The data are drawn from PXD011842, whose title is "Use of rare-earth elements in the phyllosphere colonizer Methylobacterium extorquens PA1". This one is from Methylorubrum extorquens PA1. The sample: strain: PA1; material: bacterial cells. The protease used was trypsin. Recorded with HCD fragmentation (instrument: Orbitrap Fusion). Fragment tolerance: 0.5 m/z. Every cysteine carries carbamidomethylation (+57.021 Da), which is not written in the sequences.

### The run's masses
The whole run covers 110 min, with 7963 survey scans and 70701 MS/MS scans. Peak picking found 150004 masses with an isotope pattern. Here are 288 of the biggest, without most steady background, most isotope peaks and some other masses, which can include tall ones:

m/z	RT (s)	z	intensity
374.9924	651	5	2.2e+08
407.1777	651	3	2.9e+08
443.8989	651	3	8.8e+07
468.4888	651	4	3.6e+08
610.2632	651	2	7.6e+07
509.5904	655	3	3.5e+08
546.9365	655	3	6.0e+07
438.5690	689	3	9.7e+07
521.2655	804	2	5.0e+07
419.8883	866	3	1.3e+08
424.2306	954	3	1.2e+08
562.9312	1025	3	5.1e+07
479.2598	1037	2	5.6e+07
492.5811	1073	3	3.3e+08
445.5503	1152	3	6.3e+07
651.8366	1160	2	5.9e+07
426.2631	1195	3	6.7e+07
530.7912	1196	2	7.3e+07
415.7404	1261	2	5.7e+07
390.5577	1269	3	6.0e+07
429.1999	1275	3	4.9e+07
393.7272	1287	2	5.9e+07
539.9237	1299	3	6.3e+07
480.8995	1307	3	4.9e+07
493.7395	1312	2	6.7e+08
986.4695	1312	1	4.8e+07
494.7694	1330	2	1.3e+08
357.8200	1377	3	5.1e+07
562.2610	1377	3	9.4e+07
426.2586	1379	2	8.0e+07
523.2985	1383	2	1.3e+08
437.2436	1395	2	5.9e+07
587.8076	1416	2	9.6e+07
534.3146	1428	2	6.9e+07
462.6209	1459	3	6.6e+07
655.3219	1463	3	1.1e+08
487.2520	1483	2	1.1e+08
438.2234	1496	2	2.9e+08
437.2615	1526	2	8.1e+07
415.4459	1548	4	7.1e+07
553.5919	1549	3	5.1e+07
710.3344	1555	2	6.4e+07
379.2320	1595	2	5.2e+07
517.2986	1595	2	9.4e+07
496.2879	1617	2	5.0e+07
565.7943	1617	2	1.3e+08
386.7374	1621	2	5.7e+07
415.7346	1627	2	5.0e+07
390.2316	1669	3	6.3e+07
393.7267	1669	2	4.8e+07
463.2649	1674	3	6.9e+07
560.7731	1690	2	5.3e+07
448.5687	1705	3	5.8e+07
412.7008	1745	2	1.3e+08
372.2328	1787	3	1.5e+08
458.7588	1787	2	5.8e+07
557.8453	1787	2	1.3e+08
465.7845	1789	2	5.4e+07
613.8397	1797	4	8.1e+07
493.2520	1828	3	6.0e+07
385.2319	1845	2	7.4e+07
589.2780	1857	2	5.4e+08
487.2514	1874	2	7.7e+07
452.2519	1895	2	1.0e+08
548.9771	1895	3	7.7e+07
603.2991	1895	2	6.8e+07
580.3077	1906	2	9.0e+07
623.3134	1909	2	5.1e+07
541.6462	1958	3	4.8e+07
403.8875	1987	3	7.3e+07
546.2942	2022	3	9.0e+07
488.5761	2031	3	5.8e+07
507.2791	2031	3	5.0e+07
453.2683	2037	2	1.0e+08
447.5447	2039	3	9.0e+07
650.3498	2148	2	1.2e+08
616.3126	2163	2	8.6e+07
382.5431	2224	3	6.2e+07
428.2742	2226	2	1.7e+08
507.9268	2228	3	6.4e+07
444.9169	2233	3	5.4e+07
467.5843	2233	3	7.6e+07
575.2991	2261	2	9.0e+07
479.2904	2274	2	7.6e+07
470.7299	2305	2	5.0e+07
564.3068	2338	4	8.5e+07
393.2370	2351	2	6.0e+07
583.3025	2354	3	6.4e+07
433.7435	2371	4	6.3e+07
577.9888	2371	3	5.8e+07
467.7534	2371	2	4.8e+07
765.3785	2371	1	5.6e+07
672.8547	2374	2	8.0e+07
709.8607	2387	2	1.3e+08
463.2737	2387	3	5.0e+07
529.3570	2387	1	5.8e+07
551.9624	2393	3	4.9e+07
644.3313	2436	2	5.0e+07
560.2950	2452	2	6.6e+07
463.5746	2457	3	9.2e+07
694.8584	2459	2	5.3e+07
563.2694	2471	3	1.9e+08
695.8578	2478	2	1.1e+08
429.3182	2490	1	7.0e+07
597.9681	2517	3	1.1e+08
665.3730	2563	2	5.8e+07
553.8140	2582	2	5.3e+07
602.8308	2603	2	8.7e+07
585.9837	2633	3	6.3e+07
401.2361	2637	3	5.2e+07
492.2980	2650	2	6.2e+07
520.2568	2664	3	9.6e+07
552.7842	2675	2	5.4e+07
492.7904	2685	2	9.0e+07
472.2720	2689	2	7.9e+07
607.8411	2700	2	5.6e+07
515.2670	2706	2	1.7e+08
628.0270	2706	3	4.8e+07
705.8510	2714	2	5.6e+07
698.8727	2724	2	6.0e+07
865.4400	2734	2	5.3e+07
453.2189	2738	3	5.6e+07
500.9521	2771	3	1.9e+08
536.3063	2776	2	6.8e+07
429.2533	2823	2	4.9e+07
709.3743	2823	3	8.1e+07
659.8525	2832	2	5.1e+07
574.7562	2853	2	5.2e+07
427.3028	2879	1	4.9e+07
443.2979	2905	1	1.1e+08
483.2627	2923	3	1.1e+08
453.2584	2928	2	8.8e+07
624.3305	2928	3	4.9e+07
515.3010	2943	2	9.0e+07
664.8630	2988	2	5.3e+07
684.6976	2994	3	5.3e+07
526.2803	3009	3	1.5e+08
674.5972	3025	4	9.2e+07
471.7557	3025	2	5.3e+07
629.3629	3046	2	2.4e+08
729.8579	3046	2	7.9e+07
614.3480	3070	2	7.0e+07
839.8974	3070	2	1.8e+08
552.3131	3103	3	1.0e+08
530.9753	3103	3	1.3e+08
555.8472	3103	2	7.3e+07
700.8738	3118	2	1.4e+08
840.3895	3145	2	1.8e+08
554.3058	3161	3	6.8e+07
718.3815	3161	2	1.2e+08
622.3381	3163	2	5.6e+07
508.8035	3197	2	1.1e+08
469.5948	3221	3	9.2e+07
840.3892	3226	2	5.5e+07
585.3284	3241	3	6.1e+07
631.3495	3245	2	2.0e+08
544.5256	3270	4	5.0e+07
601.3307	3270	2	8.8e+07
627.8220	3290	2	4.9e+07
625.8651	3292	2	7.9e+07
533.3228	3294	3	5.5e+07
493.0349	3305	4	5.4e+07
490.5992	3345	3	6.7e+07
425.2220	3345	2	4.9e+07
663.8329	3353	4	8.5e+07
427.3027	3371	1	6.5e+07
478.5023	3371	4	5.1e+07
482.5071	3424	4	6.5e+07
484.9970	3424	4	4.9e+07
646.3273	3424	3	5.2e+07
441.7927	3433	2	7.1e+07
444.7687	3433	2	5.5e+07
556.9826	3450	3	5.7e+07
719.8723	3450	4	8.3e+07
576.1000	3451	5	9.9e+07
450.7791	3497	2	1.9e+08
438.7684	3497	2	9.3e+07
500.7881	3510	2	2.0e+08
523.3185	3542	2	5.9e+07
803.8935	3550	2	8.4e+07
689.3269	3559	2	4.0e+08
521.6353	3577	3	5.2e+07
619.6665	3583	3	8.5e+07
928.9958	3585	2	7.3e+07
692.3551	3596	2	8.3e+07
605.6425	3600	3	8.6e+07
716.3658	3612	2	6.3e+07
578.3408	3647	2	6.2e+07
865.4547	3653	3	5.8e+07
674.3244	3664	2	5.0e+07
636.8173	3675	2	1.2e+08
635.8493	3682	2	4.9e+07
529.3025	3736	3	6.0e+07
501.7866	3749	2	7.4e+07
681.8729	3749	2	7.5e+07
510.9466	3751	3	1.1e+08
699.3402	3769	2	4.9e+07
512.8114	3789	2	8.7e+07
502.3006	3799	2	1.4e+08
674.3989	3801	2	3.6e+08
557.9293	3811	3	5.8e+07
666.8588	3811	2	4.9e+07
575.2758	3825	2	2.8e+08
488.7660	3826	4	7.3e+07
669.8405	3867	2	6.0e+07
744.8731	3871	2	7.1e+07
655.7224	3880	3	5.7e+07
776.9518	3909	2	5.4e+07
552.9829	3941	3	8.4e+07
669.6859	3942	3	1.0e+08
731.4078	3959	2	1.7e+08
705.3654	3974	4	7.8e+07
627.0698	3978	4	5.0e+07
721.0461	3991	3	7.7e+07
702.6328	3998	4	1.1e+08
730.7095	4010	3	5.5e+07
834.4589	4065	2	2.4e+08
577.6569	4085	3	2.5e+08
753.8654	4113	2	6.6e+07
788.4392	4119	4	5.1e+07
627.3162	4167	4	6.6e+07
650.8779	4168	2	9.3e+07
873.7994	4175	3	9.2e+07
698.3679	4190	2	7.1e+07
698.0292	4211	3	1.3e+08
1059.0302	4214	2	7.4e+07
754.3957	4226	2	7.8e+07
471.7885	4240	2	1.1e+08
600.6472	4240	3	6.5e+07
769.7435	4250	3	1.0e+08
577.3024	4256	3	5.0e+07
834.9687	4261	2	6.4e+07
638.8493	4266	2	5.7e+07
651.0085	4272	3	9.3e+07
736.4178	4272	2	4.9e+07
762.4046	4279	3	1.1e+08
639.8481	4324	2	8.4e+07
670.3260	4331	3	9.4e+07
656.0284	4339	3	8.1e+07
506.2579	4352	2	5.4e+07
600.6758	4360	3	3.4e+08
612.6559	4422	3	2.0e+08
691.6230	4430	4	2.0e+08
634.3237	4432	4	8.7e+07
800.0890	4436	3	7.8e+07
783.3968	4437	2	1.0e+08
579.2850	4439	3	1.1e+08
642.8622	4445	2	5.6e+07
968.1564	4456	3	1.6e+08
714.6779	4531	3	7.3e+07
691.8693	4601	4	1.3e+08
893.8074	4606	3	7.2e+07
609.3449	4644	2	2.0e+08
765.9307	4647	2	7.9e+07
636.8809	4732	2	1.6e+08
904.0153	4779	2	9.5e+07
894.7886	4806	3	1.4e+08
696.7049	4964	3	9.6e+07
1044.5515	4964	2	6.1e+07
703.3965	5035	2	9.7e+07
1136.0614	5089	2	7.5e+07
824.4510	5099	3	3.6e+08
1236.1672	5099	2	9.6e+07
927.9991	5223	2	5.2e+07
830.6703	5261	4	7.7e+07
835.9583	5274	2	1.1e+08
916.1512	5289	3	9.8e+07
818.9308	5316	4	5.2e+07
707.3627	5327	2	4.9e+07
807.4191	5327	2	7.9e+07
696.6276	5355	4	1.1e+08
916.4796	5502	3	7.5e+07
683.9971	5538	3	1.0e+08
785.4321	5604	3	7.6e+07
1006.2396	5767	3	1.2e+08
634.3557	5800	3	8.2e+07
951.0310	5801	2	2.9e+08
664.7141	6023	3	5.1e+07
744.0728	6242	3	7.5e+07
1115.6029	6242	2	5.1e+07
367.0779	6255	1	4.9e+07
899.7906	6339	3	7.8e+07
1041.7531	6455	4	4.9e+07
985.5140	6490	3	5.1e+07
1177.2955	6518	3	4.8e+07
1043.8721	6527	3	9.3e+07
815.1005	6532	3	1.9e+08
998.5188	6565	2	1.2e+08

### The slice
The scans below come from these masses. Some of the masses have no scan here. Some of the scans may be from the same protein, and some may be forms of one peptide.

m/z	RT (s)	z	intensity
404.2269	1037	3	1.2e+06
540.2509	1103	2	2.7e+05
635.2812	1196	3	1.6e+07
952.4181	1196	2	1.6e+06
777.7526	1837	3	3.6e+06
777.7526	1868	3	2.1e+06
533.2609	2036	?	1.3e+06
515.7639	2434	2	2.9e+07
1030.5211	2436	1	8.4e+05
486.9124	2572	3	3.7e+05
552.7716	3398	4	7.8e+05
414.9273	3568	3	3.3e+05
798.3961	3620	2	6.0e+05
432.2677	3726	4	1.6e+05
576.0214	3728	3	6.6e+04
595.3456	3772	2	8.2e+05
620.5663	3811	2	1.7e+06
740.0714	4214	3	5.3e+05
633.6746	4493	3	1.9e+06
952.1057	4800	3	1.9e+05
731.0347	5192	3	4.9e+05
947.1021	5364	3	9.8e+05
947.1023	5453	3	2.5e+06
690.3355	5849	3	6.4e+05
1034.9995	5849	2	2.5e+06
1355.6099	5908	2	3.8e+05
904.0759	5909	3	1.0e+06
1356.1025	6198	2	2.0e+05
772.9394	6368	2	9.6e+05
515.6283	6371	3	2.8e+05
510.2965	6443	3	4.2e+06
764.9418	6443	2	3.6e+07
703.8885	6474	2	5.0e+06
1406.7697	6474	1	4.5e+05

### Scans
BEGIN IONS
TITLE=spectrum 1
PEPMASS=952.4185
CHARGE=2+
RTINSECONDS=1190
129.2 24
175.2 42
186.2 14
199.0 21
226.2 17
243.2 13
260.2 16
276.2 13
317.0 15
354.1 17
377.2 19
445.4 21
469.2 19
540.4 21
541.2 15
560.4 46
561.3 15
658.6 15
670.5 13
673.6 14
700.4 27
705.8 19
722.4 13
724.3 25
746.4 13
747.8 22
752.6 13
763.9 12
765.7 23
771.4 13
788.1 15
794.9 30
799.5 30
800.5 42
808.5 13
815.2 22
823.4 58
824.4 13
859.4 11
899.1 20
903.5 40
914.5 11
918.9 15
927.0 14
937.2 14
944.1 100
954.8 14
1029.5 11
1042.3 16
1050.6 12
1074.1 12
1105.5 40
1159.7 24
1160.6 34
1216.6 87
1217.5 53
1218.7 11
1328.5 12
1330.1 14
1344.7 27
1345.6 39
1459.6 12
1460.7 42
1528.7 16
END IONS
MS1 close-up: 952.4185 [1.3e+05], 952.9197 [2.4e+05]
Match: VCGKDQGSGTDVCYTTR
ID confidence: near certain
What each peak is:
1216.6  y11
1217.5  y11+i
560.4  b5
175.2  y1
1105.5  b11
799.5  y6
1344.7  y12
700.4  y5
1159.7  y10
815.2  b15^2
540.4  y4
445.4  b4
260.2  b2
561.3  b5+i
276.2  y2
670.5  b6-H2O
1459.6  y13
914.5  y7

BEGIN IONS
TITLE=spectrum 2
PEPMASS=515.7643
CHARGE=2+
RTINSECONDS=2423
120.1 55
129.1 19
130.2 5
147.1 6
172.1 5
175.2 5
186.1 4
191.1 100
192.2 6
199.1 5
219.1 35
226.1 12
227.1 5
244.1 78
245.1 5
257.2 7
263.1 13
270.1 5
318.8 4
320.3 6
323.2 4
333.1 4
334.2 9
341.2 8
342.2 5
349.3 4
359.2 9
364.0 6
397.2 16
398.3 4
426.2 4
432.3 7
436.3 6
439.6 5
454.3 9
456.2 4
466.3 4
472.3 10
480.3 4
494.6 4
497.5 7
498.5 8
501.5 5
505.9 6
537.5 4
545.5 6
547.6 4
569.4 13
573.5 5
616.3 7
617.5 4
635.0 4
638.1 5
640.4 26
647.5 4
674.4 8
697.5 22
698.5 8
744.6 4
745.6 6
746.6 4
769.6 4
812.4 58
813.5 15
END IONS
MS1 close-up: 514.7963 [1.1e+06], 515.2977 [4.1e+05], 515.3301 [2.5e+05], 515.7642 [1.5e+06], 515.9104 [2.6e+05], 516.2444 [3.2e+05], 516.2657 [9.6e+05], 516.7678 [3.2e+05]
Match: AFDGPAIDPK
ID confidence: near certain
What each peak is:
191.1  a2
244.1  y2
812.4  y8
120.1  immonium F
219.1  b2
640.4  y6
697.5  y7
129.1  y1-H2O
813.5  y8+i
226.1  y2-H2O
472.3  y4
359.2  y3
454.3  y4-H2O
334.2  b3
698.5  y7+i
341.2  y3-H2O
147.1  y1

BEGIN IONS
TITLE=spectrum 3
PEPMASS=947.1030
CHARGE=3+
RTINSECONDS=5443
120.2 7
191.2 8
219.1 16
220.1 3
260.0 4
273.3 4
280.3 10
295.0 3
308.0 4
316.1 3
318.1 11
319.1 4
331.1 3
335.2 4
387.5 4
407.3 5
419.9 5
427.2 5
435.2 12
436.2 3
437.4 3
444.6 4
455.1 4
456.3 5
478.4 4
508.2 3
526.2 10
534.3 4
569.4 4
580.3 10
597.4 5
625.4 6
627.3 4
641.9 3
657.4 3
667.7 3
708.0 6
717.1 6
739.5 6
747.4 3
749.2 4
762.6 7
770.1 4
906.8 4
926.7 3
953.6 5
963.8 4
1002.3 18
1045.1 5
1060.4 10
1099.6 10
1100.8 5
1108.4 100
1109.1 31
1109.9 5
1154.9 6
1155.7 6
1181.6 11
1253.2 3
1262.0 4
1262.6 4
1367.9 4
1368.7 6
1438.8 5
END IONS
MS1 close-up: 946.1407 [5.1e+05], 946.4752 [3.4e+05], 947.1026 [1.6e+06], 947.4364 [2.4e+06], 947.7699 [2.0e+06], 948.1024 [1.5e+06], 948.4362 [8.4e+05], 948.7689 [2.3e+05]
Match: FAVCFPN(deam)GCFAEAGGVSNELMTGFKK
ID confidence: likely
What each peak is:
1108.4  y21^2
1002.3  y19^2
219.1  b2
318.1  b3
1181.6  y22^2
580.3  y5
191.2  a2
625.4  b5
953.6  y8
1438.8  y14
1367.9  y13
478.4  b4

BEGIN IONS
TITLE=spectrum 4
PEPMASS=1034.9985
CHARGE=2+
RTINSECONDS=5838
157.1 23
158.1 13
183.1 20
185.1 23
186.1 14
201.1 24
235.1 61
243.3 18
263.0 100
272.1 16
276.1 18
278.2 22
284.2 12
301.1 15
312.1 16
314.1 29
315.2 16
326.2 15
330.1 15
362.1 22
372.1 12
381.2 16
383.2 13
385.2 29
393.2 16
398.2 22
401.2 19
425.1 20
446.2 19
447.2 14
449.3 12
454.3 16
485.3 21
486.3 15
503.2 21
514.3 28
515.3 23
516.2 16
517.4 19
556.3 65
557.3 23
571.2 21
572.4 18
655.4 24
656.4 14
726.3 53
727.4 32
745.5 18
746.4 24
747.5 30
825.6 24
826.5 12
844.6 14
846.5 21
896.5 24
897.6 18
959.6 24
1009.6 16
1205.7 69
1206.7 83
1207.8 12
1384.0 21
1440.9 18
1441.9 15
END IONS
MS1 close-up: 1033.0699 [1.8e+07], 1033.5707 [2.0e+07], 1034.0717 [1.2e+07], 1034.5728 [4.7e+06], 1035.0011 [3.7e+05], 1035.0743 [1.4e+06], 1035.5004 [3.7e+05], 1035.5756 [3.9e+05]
Match: DFVSDN(deam)GQPVLAVAVYDMK
ID confidence: very likely
What each peak is:
263.0  b2
1205.7  y11
556.3  y4
235.1  a2
726.3  y6
727.4  y6+i
655.4  y5
896.5  y8
557.3  y4+i
362.1  b3
278.2  y2
1009.6  y9
393.2  y3
449.3  b4

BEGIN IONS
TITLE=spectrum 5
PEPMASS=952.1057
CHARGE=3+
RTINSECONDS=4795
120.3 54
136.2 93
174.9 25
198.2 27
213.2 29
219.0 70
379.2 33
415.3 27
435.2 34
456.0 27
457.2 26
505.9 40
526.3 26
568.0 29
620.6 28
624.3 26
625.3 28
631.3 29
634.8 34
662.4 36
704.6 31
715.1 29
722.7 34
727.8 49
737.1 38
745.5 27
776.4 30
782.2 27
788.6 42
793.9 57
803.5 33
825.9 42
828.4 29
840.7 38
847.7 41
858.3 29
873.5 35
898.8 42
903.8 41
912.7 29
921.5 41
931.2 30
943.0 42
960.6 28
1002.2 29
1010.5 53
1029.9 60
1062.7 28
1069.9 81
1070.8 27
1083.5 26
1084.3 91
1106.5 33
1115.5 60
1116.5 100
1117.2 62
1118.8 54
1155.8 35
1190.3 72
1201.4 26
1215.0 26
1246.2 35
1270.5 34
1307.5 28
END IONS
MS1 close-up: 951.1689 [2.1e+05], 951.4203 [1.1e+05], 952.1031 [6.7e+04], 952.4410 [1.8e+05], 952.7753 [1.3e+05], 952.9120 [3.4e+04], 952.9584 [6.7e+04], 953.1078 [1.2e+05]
Match: FAVCFPNGCFAEAGGVSNELM(ox)TGFKK
ID confidence: toss-up
What each peak is:
1115.5  y21^2
120.3  immonium F
727.8  y6 or b13-H2O^2
840.7  y7
625.3  b5
1083.5  y9

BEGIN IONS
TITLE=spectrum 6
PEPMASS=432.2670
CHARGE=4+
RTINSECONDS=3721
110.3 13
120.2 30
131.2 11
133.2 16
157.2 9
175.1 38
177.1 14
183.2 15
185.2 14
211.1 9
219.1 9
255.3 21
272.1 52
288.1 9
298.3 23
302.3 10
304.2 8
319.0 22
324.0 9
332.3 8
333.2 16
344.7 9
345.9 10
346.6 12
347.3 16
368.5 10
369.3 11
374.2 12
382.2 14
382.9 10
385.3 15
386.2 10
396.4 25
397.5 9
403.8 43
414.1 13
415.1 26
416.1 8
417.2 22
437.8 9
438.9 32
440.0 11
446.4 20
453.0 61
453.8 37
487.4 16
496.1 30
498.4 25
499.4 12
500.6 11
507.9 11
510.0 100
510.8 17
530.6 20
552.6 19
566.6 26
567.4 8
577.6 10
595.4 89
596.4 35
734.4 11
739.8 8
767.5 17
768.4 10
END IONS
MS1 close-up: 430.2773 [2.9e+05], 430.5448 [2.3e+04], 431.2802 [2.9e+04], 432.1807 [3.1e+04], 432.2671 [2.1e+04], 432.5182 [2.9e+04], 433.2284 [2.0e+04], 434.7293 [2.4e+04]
Match: IVDRLGLHNIPLIPR
ID confidence: near certain
What each peak is:
510.0  b9^2
595.4  y5
453.0  b8^2
272.1  y2
175.1  y1
596.4  y5+i
566.6  b10^2
498.4  y4
767.5  b7
385.3  y3
768.4  b7+i

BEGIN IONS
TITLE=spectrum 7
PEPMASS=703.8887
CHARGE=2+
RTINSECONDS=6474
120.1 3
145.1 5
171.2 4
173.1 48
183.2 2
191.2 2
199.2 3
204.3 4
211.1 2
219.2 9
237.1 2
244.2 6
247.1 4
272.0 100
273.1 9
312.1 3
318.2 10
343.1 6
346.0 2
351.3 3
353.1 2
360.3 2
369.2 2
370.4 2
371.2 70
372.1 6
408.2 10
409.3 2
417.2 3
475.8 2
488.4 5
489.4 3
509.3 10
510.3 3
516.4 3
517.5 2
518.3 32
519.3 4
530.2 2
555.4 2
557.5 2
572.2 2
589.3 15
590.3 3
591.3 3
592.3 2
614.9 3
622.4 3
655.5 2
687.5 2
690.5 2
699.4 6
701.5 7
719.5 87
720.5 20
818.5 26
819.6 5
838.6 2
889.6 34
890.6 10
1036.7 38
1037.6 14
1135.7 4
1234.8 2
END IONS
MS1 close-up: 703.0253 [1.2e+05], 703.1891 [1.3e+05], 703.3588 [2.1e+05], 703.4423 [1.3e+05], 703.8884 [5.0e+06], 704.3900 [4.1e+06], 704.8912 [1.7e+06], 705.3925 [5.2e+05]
Match: (carb)-EVVFAVPLTGFGK
ID confidence: very likely
What each peak is:
272.0  b2
719.5  y7
371.2  b3
173.1  b1
1036.7  y10
889.6  y9
518.3  b4
818.5  y8
720.5  y7+i
589.3  b5
1037.6  y10+i
408.2  y4
509.3  y5
890.6  y9+i
701.5  y7-H2O
372.1  b3+i
343.1  a3
244.2  a2
819.6  y8+i
145.1  a1
1135.7  y11
519.3  b4+i
204.3  y2
351.3  y3
510.3  y5+i
622.4  y6
590.3  b5+i
120.1  immonium F
360.3  y7^2
409.3  y4+i

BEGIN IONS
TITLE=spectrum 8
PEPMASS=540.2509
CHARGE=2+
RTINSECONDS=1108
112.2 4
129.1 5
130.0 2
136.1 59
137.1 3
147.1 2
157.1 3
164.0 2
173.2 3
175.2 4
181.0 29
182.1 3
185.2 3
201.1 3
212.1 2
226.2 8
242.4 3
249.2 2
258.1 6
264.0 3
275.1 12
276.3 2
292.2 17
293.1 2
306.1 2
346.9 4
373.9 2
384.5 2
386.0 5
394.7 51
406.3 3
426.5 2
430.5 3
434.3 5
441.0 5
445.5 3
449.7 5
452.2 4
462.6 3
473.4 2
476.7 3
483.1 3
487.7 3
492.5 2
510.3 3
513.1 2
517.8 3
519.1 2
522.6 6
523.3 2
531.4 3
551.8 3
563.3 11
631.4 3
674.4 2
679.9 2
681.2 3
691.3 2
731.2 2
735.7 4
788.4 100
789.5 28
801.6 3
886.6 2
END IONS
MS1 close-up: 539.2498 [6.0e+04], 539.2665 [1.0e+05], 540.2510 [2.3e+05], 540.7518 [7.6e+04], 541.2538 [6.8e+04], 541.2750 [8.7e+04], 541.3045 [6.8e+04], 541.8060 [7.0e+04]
Match: YQPQEQMR
ID confidence: near certain
What each peak is:
788.4  y6
394.7  y6^2
789.5  y6+i
292.2  b2
275.1  b2-NH3
563.3  y4
434.3  y3
175.2  y1
157.1  y1-H2O
691.3  y5
674.4  y5-NH3

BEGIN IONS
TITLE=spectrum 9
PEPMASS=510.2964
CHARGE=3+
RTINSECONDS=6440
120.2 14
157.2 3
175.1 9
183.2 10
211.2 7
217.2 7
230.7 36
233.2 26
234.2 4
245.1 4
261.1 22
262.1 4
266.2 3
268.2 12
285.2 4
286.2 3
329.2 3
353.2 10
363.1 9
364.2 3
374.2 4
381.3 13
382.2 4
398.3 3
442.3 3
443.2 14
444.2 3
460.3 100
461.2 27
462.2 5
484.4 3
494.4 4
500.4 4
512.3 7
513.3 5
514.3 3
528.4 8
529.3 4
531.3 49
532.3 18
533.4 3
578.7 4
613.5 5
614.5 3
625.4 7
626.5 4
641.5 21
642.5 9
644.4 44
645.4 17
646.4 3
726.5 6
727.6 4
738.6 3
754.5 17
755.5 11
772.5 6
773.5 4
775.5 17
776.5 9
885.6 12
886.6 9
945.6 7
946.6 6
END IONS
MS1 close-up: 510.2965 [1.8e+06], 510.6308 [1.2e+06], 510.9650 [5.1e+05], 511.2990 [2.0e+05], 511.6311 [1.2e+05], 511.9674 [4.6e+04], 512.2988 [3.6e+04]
Match: FLLPLGLMLAPGMR
ID confidence: near certain
What each peak is:
460.3  y4
531.3  y5
644.4  y6
230.7  y4^2
461.2  y4+i
233.2  a2
261.1  b2
641.5  b6
532.3  y5+i
645.4  y6+i
775.5  y7
754.5  b7
443.2  y4-NH3 or b8^2
885.6  b8
175.1  y1
776.5  y7+i
363.1  y3
642.5  b6+i
945.6  y9
613.5  a6
374.2  b3
266.2  y5^2
442.3  y4-H2O
157.2  y1-H2O
364.2  y3+i

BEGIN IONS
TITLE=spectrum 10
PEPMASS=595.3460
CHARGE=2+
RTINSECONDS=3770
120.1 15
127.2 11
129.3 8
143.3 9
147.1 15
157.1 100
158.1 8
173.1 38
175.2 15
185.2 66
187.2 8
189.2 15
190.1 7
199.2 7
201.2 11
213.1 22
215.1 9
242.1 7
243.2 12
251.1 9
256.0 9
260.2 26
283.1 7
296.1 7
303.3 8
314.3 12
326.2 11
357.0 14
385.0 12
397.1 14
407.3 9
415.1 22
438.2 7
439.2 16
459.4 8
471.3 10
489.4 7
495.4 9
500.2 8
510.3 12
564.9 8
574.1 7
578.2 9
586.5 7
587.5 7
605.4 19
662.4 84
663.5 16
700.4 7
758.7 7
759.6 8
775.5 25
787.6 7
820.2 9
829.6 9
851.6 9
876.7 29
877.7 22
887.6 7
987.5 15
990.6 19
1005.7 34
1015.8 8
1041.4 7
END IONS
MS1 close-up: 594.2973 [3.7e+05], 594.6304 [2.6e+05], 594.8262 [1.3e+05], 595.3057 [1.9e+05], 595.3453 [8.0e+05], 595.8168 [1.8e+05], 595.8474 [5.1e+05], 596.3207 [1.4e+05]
Match: AIETLGPTFIK
ID confidence: near certain
What each peak is:
157.1  a2
662.4  y6
185.2  b2
1005.7  y9
876.7  y8
260.2  y2
775.5  y7
415.1  b4
605.4  y5
663.5  y6+i
120.1  immonium F
147.1  y1
243.2  y2-NH3
314.3  b3
510.3  b5-H2O
407.3  y3
303.3  y5^2
500.2  a5
586.5  p-H2O^2
296.1  b3-H2O

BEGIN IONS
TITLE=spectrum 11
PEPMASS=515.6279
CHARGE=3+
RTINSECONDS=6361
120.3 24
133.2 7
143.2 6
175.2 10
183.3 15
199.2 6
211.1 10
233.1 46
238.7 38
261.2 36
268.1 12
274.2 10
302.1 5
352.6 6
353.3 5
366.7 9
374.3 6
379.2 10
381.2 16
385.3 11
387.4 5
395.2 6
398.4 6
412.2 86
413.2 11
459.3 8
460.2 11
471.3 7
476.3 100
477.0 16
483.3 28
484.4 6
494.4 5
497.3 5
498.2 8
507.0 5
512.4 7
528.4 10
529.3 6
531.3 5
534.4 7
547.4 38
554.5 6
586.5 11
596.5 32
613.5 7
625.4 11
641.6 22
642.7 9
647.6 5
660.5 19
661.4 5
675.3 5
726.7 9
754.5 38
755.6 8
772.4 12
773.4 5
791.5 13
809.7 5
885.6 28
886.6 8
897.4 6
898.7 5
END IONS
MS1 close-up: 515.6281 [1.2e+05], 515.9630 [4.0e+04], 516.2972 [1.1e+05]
Against scan 9, the neutral mass is about 15.99 Da heavier. Recurring here: scan 9's b2, b3, b6, b7, b8 and y1. Shifted by that mass, divided by the ion's charge: that scan's y3 to 379.2, y4 to 476.3, y4^2 to 238.7, y5 to 547.4, y5^2 to 274.2.
Match: FLLPLGLMLAPGM(ox)R
ID confidence: near certain
What each peak is:
476.3  y4
547.4  y5
238.7  y4^2
754.5  b7
261.2  b2
885.6  b8
641.6  b6
660.5  y6
791.5  y7
586.5  y11^2
379.2  y3
175.2  y1
274.2  y5^2
642.7  b6+i
755.6  b7+i
459.3  y4-NH3
886.6  b8+i
613.5  a6
471.3  b4
374.3  b3
661.4  y6+i

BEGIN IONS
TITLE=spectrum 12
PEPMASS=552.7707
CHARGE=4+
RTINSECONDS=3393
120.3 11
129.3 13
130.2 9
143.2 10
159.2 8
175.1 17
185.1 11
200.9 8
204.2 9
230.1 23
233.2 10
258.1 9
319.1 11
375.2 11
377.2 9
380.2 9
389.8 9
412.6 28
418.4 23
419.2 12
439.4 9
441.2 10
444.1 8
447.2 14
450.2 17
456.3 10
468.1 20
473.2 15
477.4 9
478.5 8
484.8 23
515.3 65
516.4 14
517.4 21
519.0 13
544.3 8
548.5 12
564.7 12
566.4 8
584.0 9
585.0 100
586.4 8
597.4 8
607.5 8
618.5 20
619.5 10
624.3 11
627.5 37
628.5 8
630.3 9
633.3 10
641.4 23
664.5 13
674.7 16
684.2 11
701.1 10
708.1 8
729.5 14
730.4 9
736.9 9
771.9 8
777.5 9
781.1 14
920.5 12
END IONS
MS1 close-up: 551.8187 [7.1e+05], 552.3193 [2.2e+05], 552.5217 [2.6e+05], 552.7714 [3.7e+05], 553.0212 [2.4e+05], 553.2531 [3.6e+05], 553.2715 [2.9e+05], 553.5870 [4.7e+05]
Match: HEDGRETFGHSLIVDPWGR
ID confidence: very likely
What each peak is:
585.0  y15-H2O^3
515.3  y4
627.5  b11^2
418.4  y3
175.1  y1
781.1  b14-H2O^2
516.4  y4+i
729.5  y6
548.5  p-H2O^4
120.3  immonium F
584.0  b10^2
630.3  y5
439.4  b4
159.2  immonium W

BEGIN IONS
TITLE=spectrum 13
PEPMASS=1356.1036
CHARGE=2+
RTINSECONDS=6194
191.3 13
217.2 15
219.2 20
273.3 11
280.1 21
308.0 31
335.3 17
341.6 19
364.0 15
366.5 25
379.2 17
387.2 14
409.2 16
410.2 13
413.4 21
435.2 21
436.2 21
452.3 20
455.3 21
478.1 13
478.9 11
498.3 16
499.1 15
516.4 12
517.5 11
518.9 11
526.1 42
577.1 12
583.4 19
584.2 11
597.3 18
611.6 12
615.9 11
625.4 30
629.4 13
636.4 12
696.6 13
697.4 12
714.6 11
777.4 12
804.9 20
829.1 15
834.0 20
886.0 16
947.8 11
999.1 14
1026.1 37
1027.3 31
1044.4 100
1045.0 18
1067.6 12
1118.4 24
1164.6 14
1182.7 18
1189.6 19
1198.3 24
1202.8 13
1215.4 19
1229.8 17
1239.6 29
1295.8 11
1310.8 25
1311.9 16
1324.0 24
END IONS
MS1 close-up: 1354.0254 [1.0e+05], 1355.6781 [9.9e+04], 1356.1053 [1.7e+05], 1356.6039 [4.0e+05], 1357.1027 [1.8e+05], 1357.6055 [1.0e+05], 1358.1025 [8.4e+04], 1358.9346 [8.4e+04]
Match: FAVCFPN(deam)GCFAEAGGVSNELMTGFK
ID confidence: likely
What each peak is:
1044.4  y20^2
625.4  b5
1239.6  y12
1310.8  y13
452.3  y4
219.2  b2
583.4  y5
597.3  a5
1182.7  y11
1311.9  y13+i
478.1  b4
696.6  y6

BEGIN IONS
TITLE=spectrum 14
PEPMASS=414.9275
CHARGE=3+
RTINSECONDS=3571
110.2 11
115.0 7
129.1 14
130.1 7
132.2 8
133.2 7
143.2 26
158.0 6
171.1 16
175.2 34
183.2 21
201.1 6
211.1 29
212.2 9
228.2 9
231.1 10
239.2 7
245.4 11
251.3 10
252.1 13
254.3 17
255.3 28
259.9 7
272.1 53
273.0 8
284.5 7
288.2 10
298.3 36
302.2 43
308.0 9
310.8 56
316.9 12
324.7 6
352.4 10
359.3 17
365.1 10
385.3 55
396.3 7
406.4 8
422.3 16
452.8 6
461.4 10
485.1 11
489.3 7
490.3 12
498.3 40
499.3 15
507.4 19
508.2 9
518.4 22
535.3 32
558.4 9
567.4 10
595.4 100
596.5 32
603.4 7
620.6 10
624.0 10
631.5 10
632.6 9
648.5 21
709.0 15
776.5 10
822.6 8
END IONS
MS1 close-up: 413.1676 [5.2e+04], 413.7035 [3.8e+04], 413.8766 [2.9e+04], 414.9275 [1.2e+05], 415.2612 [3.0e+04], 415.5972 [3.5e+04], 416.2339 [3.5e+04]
Relative to scan 6, the neutral mass is about 483.28 Da lighter. Recurring here: that scan's y1, y2, y3, y4 and y5. Shifted by that mass, divided by the ion's charge: scan 6's b8^2 to 211.1 (b4^2 here), b10^2 to 324.7 (b6^2 here).
Match: LGLHNIPLIPR
ID confidence: near certain
What each peak is:
595.4  y5
385.3  y3
272.1  y2
498.3  y4
298.3  y5^2
175.2  y1
535.3  b5 or b10^2
596.5  y5+i
211.1  b4^2
255.3  y2-NH3
143.2  a2
648.5  b6
171.1  b2
499.3  y4+i
110.2  immonium H
822.6  y7
158.0  y1-NH3
324.7  b6^2

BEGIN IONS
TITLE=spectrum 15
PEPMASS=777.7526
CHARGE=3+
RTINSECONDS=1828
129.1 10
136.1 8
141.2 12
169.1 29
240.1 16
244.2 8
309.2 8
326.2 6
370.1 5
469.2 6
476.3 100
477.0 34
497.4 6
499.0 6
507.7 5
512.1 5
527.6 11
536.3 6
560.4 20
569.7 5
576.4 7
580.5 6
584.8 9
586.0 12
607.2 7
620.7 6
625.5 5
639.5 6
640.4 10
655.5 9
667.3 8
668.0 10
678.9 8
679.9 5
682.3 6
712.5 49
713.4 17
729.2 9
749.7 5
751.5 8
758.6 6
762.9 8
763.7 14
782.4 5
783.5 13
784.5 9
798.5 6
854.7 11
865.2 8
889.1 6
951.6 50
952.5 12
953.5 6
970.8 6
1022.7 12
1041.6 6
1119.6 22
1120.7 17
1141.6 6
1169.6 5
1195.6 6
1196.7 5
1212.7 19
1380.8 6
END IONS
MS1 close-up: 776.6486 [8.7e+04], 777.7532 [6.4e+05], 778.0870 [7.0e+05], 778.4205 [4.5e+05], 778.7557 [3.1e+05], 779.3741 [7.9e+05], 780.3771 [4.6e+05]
Match: no reliable match

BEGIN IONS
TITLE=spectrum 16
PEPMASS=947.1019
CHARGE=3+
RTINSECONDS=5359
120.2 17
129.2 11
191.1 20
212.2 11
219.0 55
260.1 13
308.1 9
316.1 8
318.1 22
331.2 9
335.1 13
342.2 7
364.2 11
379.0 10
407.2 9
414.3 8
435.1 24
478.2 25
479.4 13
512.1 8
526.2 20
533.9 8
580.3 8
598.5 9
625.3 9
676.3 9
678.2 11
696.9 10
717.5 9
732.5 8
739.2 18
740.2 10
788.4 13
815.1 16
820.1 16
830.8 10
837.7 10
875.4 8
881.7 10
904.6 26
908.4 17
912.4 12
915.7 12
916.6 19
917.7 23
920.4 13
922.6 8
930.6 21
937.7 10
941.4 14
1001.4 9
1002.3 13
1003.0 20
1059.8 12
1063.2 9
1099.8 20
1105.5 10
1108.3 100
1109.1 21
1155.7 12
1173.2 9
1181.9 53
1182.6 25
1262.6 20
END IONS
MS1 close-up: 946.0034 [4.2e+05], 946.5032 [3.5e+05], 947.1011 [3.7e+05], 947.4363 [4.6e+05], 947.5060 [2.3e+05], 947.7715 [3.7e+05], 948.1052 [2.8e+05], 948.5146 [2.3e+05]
Match: FAVCFPNGCFAEAGGVSN(deam)ELMTGFKK
ID confidence: toss-up
Runners-up: FAVCFPN(deam)GCFAEAGGVSNELMTGFKK [long shot]
Same sequence; the site is what is uncertain.
What each peak is for the first candidate:
1108.3  y21^2
219.0  b2
1181.9  y22^2
478.2  b4
318.1  b3
191.1  a2
739.2  y21^3
941.4  p-H2O^3
1002.3  y19^2
1155.7  y10
1059.8  y20^2
625.3  b5
580.3  y5
875.4  b8-H2O

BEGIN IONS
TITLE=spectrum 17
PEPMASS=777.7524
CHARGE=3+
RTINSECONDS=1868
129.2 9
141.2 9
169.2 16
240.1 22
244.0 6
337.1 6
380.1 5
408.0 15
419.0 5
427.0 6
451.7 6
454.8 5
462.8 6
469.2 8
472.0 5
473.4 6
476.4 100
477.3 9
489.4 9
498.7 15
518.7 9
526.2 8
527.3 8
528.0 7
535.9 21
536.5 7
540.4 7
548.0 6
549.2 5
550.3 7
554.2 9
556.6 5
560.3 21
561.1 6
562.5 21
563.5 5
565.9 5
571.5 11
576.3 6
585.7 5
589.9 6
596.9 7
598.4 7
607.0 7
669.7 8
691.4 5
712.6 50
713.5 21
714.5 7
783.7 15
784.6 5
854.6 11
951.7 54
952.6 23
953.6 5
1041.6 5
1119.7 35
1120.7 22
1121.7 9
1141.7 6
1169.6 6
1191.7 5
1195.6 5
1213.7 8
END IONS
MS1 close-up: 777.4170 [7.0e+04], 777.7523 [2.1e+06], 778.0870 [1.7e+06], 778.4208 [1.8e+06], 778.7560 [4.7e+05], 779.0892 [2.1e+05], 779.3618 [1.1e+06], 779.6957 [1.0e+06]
Match: no confident match

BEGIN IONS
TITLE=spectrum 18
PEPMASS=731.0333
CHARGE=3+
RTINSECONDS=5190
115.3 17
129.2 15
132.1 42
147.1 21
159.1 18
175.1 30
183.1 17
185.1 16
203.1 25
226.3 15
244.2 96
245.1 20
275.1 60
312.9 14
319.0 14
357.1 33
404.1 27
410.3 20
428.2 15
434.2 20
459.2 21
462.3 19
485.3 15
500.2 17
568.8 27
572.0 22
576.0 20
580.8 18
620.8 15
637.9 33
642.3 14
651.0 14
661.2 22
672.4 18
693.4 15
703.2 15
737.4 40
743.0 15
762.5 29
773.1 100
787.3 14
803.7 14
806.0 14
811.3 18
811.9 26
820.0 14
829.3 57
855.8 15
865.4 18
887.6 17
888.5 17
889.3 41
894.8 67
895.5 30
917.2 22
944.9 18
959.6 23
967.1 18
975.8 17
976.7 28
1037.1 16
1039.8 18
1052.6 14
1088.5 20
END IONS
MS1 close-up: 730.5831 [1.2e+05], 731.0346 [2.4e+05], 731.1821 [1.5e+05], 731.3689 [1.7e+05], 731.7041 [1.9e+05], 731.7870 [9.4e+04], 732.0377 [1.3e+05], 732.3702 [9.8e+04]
Match: NCEMIAEIFAGRDDIVIPK
ID confidence: very likely
What each peak is:
244.2  y2
894.8  y16^2
275.1  b2
829.3  y15^2
737.4  y13^2
357.1  y3
404.1  b3
811.9  b14^2
147.1  y1
672.4  y12^2
693.4  y18^3

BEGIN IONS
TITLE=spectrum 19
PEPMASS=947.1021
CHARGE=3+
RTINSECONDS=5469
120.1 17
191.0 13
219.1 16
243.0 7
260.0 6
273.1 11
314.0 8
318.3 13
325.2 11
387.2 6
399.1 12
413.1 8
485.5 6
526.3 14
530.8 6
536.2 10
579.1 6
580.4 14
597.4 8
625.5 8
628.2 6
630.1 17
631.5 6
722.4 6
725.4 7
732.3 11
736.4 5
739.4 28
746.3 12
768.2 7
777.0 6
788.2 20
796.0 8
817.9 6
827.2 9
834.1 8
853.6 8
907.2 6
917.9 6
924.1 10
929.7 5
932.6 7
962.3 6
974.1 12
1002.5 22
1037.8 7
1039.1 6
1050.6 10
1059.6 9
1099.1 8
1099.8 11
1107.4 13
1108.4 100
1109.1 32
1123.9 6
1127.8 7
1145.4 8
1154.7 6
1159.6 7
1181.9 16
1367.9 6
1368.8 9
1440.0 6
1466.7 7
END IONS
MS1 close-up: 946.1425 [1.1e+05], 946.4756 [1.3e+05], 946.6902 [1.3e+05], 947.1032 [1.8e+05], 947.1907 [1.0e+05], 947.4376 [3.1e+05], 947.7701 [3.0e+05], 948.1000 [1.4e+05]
Match: FAVCFPNGCFAEAGGVSN(deam)ELMTGFKK
ID confidence: long shot
Runners-up: FAVCFPN(deam)GCFAEAGGVSNELMTGFKK [long shot]
Same sequence; the site is what is uncertain.
What each peak is for the first candidate:
1108.4  y21^2
739.4  y21^3
1002.5  y19^2
788.2  y22^3
120.1  immonium F
1181.9  y22^2
219.1  b2
580.4  y5
318.3  b3
191.0  a2
974.1  y18^2
1050.6  y9-H2O or y20-H2O^2
1059.6  y20^2
1368.8  y13
413.1  y7^2
625.5  b5
1099.1  y21-H2O^2
834.1  b16-H2O^2
597.4  a5
722.4  b6
736.4  b13^2

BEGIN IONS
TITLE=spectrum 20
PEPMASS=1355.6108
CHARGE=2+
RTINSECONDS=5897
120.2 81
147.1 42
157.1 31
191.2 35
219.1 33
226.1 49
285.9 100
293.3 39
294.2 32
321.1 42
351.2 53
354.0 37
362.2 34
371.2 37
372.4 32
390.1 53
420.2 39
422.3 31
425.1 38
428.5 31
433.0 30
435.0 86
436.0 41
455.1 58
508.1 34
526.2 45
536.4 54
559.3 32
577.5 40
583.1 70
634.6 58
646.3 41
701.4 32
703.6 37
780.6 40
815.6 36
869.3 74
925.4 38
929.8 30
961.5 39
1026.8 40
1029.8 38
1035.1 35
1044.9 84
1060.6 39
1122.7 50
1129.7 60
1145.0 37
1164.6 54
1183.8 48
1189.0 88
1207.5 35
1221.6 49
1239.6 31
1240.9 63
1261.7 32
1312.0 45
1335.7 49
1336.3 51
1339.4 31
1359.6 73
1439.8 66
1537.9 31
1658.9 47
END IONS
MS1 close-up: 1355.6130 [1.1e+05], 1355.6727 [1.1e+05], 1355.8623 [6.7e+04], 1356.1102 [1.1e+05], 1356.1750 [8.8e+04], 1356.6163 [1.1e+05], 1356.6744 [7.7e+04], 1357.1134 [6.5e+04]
Match: FAVCFPNGCFAEAGGVSNELMTGFK
ID confidence: very likely
What each peak is:
583.1  y5
1439.8  y14
351.2  y3
147.1  y1
191.2  a2
219.1  b2
1239.6  y12

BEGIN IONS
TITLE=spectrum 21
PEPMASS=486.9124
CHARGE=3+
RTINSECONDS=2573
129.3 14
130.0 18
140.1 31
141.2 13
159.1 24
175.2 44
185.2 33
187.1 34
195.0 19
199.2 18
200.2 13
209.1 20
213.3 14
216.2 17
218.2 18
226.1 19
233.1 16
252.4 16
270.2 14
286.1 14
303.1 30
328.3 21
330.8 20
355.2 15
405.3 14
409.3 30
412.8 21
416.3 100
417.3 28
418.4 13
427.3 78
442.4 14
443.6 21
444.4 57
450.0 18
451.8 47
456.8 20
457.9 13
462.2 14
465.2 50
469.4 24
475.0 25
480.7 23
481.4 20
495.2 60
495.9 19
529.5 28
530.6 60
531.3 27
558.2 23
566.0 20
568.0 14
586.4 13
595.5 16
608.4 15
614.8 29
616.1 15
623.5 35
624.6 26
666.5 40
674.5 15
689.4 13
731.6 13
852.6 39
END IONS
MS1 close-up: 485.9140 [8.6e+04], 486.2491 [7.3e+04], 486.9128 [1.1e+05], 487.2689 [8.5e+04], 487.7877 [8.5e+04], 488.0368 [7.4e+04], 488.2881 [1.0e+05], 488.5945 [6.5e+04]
Match: (pyro)-QTGEAHWHILQR
ID confidence: near certain
What each peak is:
416.3  y3
530.6  y8^2
495.2  y7^2
175.2  y1
666.5  y5
852.6  y6
185.2  a2
529.5  y4
417.3  y3+i
159.1  immonium W
456.8  b8-H2O^2
595.5  y9^2
674.5  y11^2
270.2  b3
213.3  b2

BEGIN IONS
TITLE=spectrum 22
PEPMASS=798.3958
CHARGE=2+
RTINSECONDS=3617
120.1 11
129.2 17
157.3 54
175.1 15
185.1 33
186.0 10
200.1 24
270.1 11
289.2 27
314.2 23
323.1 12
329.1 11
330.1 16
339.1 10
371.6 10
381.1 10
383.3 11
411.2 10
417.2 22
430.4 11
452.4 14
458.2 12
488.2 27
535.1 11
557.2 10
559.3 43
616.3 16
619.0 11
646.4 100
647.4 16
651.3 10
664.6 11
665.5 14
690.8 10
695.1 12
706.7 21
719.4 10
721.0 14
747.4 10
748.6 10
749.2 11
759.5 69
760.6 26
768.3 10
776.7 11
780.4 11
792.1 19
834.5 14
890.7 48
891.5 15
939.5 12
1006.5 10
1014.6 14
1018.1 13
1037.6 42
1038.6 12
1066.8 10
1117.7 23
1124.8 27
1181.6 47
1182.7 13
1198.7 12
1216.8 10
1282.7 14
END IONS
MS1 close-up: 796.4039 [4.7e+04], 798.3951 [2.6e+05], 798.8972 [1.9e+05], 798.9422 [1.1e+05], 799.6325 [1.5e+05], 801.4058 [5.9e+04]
Match: AIETGSFMISAAQGGR
ID confidence: near certain
What each peak is:
646.4  y7
759.5  y8
157.3  a2
890.7  y9
1181.6  y12
559.3  b6 or y6
1037.6  y10
185.1  b2
488.2  y5
289.2  y3
760.6  y8+i
314.2  b3
417.2  y4
647.4  y7+i
175.1  y1
891.5  y9+i
1282.7  y13
1182.7  y12+i
1038.6  y10+i
120.1  immonium F

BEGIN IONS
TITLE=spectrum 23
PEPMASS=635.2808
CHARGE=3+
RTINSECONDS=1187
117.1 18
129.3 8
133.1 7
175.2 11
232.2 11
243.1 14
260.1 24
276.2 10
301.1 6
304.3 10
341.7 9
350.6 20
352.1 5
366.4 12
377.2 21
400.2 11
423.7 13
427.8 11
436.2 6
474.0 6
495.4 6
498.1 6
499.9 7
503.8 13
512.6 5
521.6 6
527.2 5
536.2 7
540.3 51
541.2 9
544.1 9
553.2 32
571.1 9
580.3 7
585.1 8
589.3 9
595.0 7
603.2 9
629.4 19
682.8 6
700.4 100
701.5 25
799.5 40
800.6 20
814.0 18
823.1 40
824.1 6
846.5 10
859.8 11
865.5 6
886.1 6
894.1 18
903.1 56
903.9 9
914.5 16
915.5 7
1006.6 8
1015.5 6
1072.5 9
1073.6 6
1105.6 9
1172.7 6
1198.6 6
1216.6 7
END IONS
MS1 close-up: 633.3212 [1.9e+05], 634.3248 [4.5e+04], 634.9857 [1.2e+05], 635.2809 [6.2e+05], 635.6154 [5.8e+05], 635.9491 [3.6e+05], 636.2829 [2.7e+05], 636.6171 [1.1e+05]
Same neutral mass as scan 1, at another charge and at about the same time. Shared peaks include scan 1's b11, y1, y2, y4, y5, y6, y7 and y11.
Match: VCGKDQGSGTDVCYTTR
ID confidence: near certain
What each peak is:
700.4  y5
903.1  y16^2
540.3  y4
823.1  y15^2
799.5  y6
553.2  b11^2
701.5  y5+i
260.1  b2
377.2  y3
350.6  y5^2
800.6  y6+i
629.4  p-H2O^3
814.0  y15-H2O^2
894.1  y16-H2O^2
914.5  y7
400.2  y6^2
175.2  y1
232.2  a2
276.2  y2
1072.5  y9
1105.6  b11
603.2  b12^2
541.2  y4+i
1216.6  y11
915.5  y7+i
580.3  y10^2
865.5  b16^2
1073.6  y9+i
436.2  b9-H2O^2
682.8  b13^2
1198.6  y11-H2O
1015.5  y8

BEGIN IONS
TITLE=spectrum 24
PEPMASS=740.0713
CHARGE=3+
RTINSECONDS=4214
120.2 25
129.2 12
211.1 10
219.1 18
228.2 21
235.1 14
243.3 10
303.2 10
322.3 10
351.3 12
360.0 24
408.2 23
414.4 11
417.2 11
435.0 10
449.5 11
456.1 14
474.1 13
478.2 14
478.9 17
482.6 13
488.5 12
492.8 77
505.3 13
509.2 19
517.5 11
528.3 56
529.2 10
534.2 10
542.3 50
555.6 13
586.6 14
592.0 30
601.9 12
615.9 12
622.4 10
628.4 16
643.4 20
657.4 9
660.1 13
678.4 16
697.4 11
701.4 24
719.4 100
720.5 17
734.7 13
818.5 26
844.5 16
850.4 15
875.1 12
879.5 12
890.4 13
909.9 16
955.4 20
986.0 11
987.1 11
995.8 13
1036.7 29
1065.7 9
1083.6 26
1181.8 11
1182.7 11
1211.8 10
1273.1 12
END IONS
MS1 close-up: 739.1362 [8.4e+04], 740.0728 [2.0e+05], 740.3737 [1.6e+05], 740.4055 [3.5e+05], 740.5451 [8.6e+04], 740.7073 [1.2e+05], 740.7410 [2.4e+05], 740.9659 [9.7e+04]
Against scan 7, the neutral mass is about 811.43 Da heavier. Shared peaks include that scan's y3, y4, y5, y6, y7 and y8. Moved by the same mass: scan 7's b2 to 1083.6 (b9 here).
Match: VQNQTQREVVFAVPLTGFGK
ID confidence: near certain
What each peak is:
719.4  y7
492.8  b8^2
542.3  b9^2
592.0  b10^2
1036.7  b19^2 or y10
1083.6  b9
818.5  y8
120.2  immonium F
408.2  y4
228.2  b2
509.2  y5
720.5  y7+i
875.1  y16^2
351.3  y3
622.4  y6
211.1  b2-NH3

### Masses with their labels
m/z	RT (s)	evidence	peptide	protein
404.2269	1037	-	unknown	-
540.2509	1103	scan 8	YQPQEQMR	Putative ubiquinone biosynthesis protein (A0A2N9AVB1)
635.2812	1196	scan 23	VCGKDQGSGTDVCYTTR	Invasion-associated locus B family protein (A0A1S1P127)
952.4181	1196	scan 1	VCGKDQGSGTDVCYTTR	Invasion-associated locus B family protein (A0A1S1P127)
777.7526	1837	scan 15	unknown	-
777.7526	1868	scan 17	unknown	-
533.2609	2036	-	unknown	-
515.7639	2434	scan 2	AFDGPAIDPK	Invasion-associated locus B family protein (A0A1S1P127)
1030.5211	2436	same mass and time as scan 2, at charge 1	AFDGPAIDPK	Invasion-associated locus B family protein (A0A1S1P127)
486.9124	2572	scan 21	(pyro)-QTGEAHWHILQR	Carbon-nitrogen hydrolase family protein (A0AAX3WA97)
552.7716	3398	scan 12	HEDGRETFGHSLIVDPWGR	Carbon-nitrogen hydrolase family protein (A0AAX3WA97)
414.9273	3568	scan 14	LGLHNIPLIPR	Putative ubiquinone biosynthesis protein (A0A2N9AVB1)
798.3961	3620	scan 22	AIETGSFMISAAQGGR	Carbon-nitrogen hydrolase family protein (A0AAX3WA97)
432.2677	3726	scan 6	IVDRLGLHNIPLIPR	Putative ubiquinone biosynthesis protein (A0A2N9AVB1)
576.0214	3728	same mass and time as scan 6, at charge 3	IVDRLGLHNIPLIPR	Putative ubiquinone biosynthesis protein (A0A2N9AVB1)
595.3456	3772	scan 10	AIETLGPTFIK	Putative ubiquinone biosynthesis protein (A0A2N9AVB1)
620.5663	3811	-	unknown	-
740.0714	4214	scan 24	VQNQTQREVVFAVPLTGFGK	Invasion-associated locus B family protein (A0A1S1P127)
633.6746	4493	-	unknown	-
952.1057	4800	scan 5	FAVCFPNGCFAEAGGVSNELM(ox)TGFKK (uncertain)	Invasion-associated locus B family protein (A0A1S1P127), if the peptide is right
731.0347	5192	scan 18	NCEMIAEIFAGRDDIVIPK	Putative ubiquinone biosynthesis protein (A0A2N9AVB1)
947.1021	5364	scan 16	FAVCFPNGCFAEAGGVSN(deam)ELMTGFKK (only a guess)	Invasion-associated locus B family protein (A0A1S1P127), if the peptide is right
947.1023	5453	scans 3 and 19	FAVCFPN(deam)GCFAEAGGVSNELMTGFKK (uncertain)	Invasion-associated locus B family protein (A0A1S1P127), if the peptide is right
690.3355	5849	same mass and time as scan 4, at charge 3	DFVSDN(deam)GQPVLAVAVYDMK	Invasion-associated locus B family protein (A0A1S1P127)
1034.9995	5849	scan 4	DFVSDN(deam)GQPVLAVAVYDMK	Invasion-associated locus B family protein (A0A1S1P127)
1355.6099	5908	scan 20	FAVCFPNGCFAEAGGVSNELMTGFK	Invasion-associated locus B family protein (A0A1S1P127)
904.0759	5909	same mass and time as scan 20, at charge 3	FAVCFPNGCFAEAGGVSNELMTGFK	Invasion-associated locus B family protein (A0A1S1P127)
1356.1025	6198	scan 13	FAVCFPN(deam)GCFAEAGGVSNELMTGFK (uncertain)	Invasion-associated locus B family protein (A0A1S1P127), if the peptide is right
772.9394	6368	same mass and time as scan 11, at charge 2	FLLPLGLMLAPGM(ox)R	Invasion-associated locus B family protein (A0A1S1P127)
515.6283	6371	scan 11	FLLPLGLMLAPGM(ox)R	Invasion-associated locus B family protein (A0A1S1P127)
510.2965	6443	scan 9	FLLPLGLMLAPGMR	Invasion-associated locus B family protein (A0A1S1P127)
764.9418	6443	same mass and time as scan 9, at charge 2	FLLPLGLMLAPGMR	Invasion-associated locus B family protein (A0A1S1P127)
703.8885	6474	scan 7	(carb)-EVVFAVPLTGFGK	Invasion-associated locus B family protein (A0A1S1P127)
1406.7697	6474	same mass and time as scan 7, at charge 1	(carb)-EVVFAVPLTGFGK	Invasion-associated locus B family protein (A0A1S1P127)

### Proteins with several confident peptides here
- Scans 1, 2, 4, 7, 9, 11, 20, 23 and 24: 7 peptides of Invasion-associated locus B family protein (BK022_24090, A0A1S1P127, Methylorubrum extorquens). These scans cover residues 85-120, 133-146, 159-183 and 192-221 of its 267 residues. Scans 3, 5, 13, 16 and 19 may belong here too.
- Scans 6, 8, 10, 14 and 18: 5 peptides of Putative ubiquinone biosynthesis protein (TK0001_4667, A0A2N9AVB1, Methylorubrum extorquens). These scans cover residues 43-57, 76-86, 201-208 and 226-244 of its 556 residues.
- Scans 12, 21 and 22: 3 peptides of Carbon-nitrogen hydrolase family protein (KEC54_18065, A0AAX3WA97, Methylorubrum extorquens). These scans cover residues 190-201 and 204-238 of its 281 residues.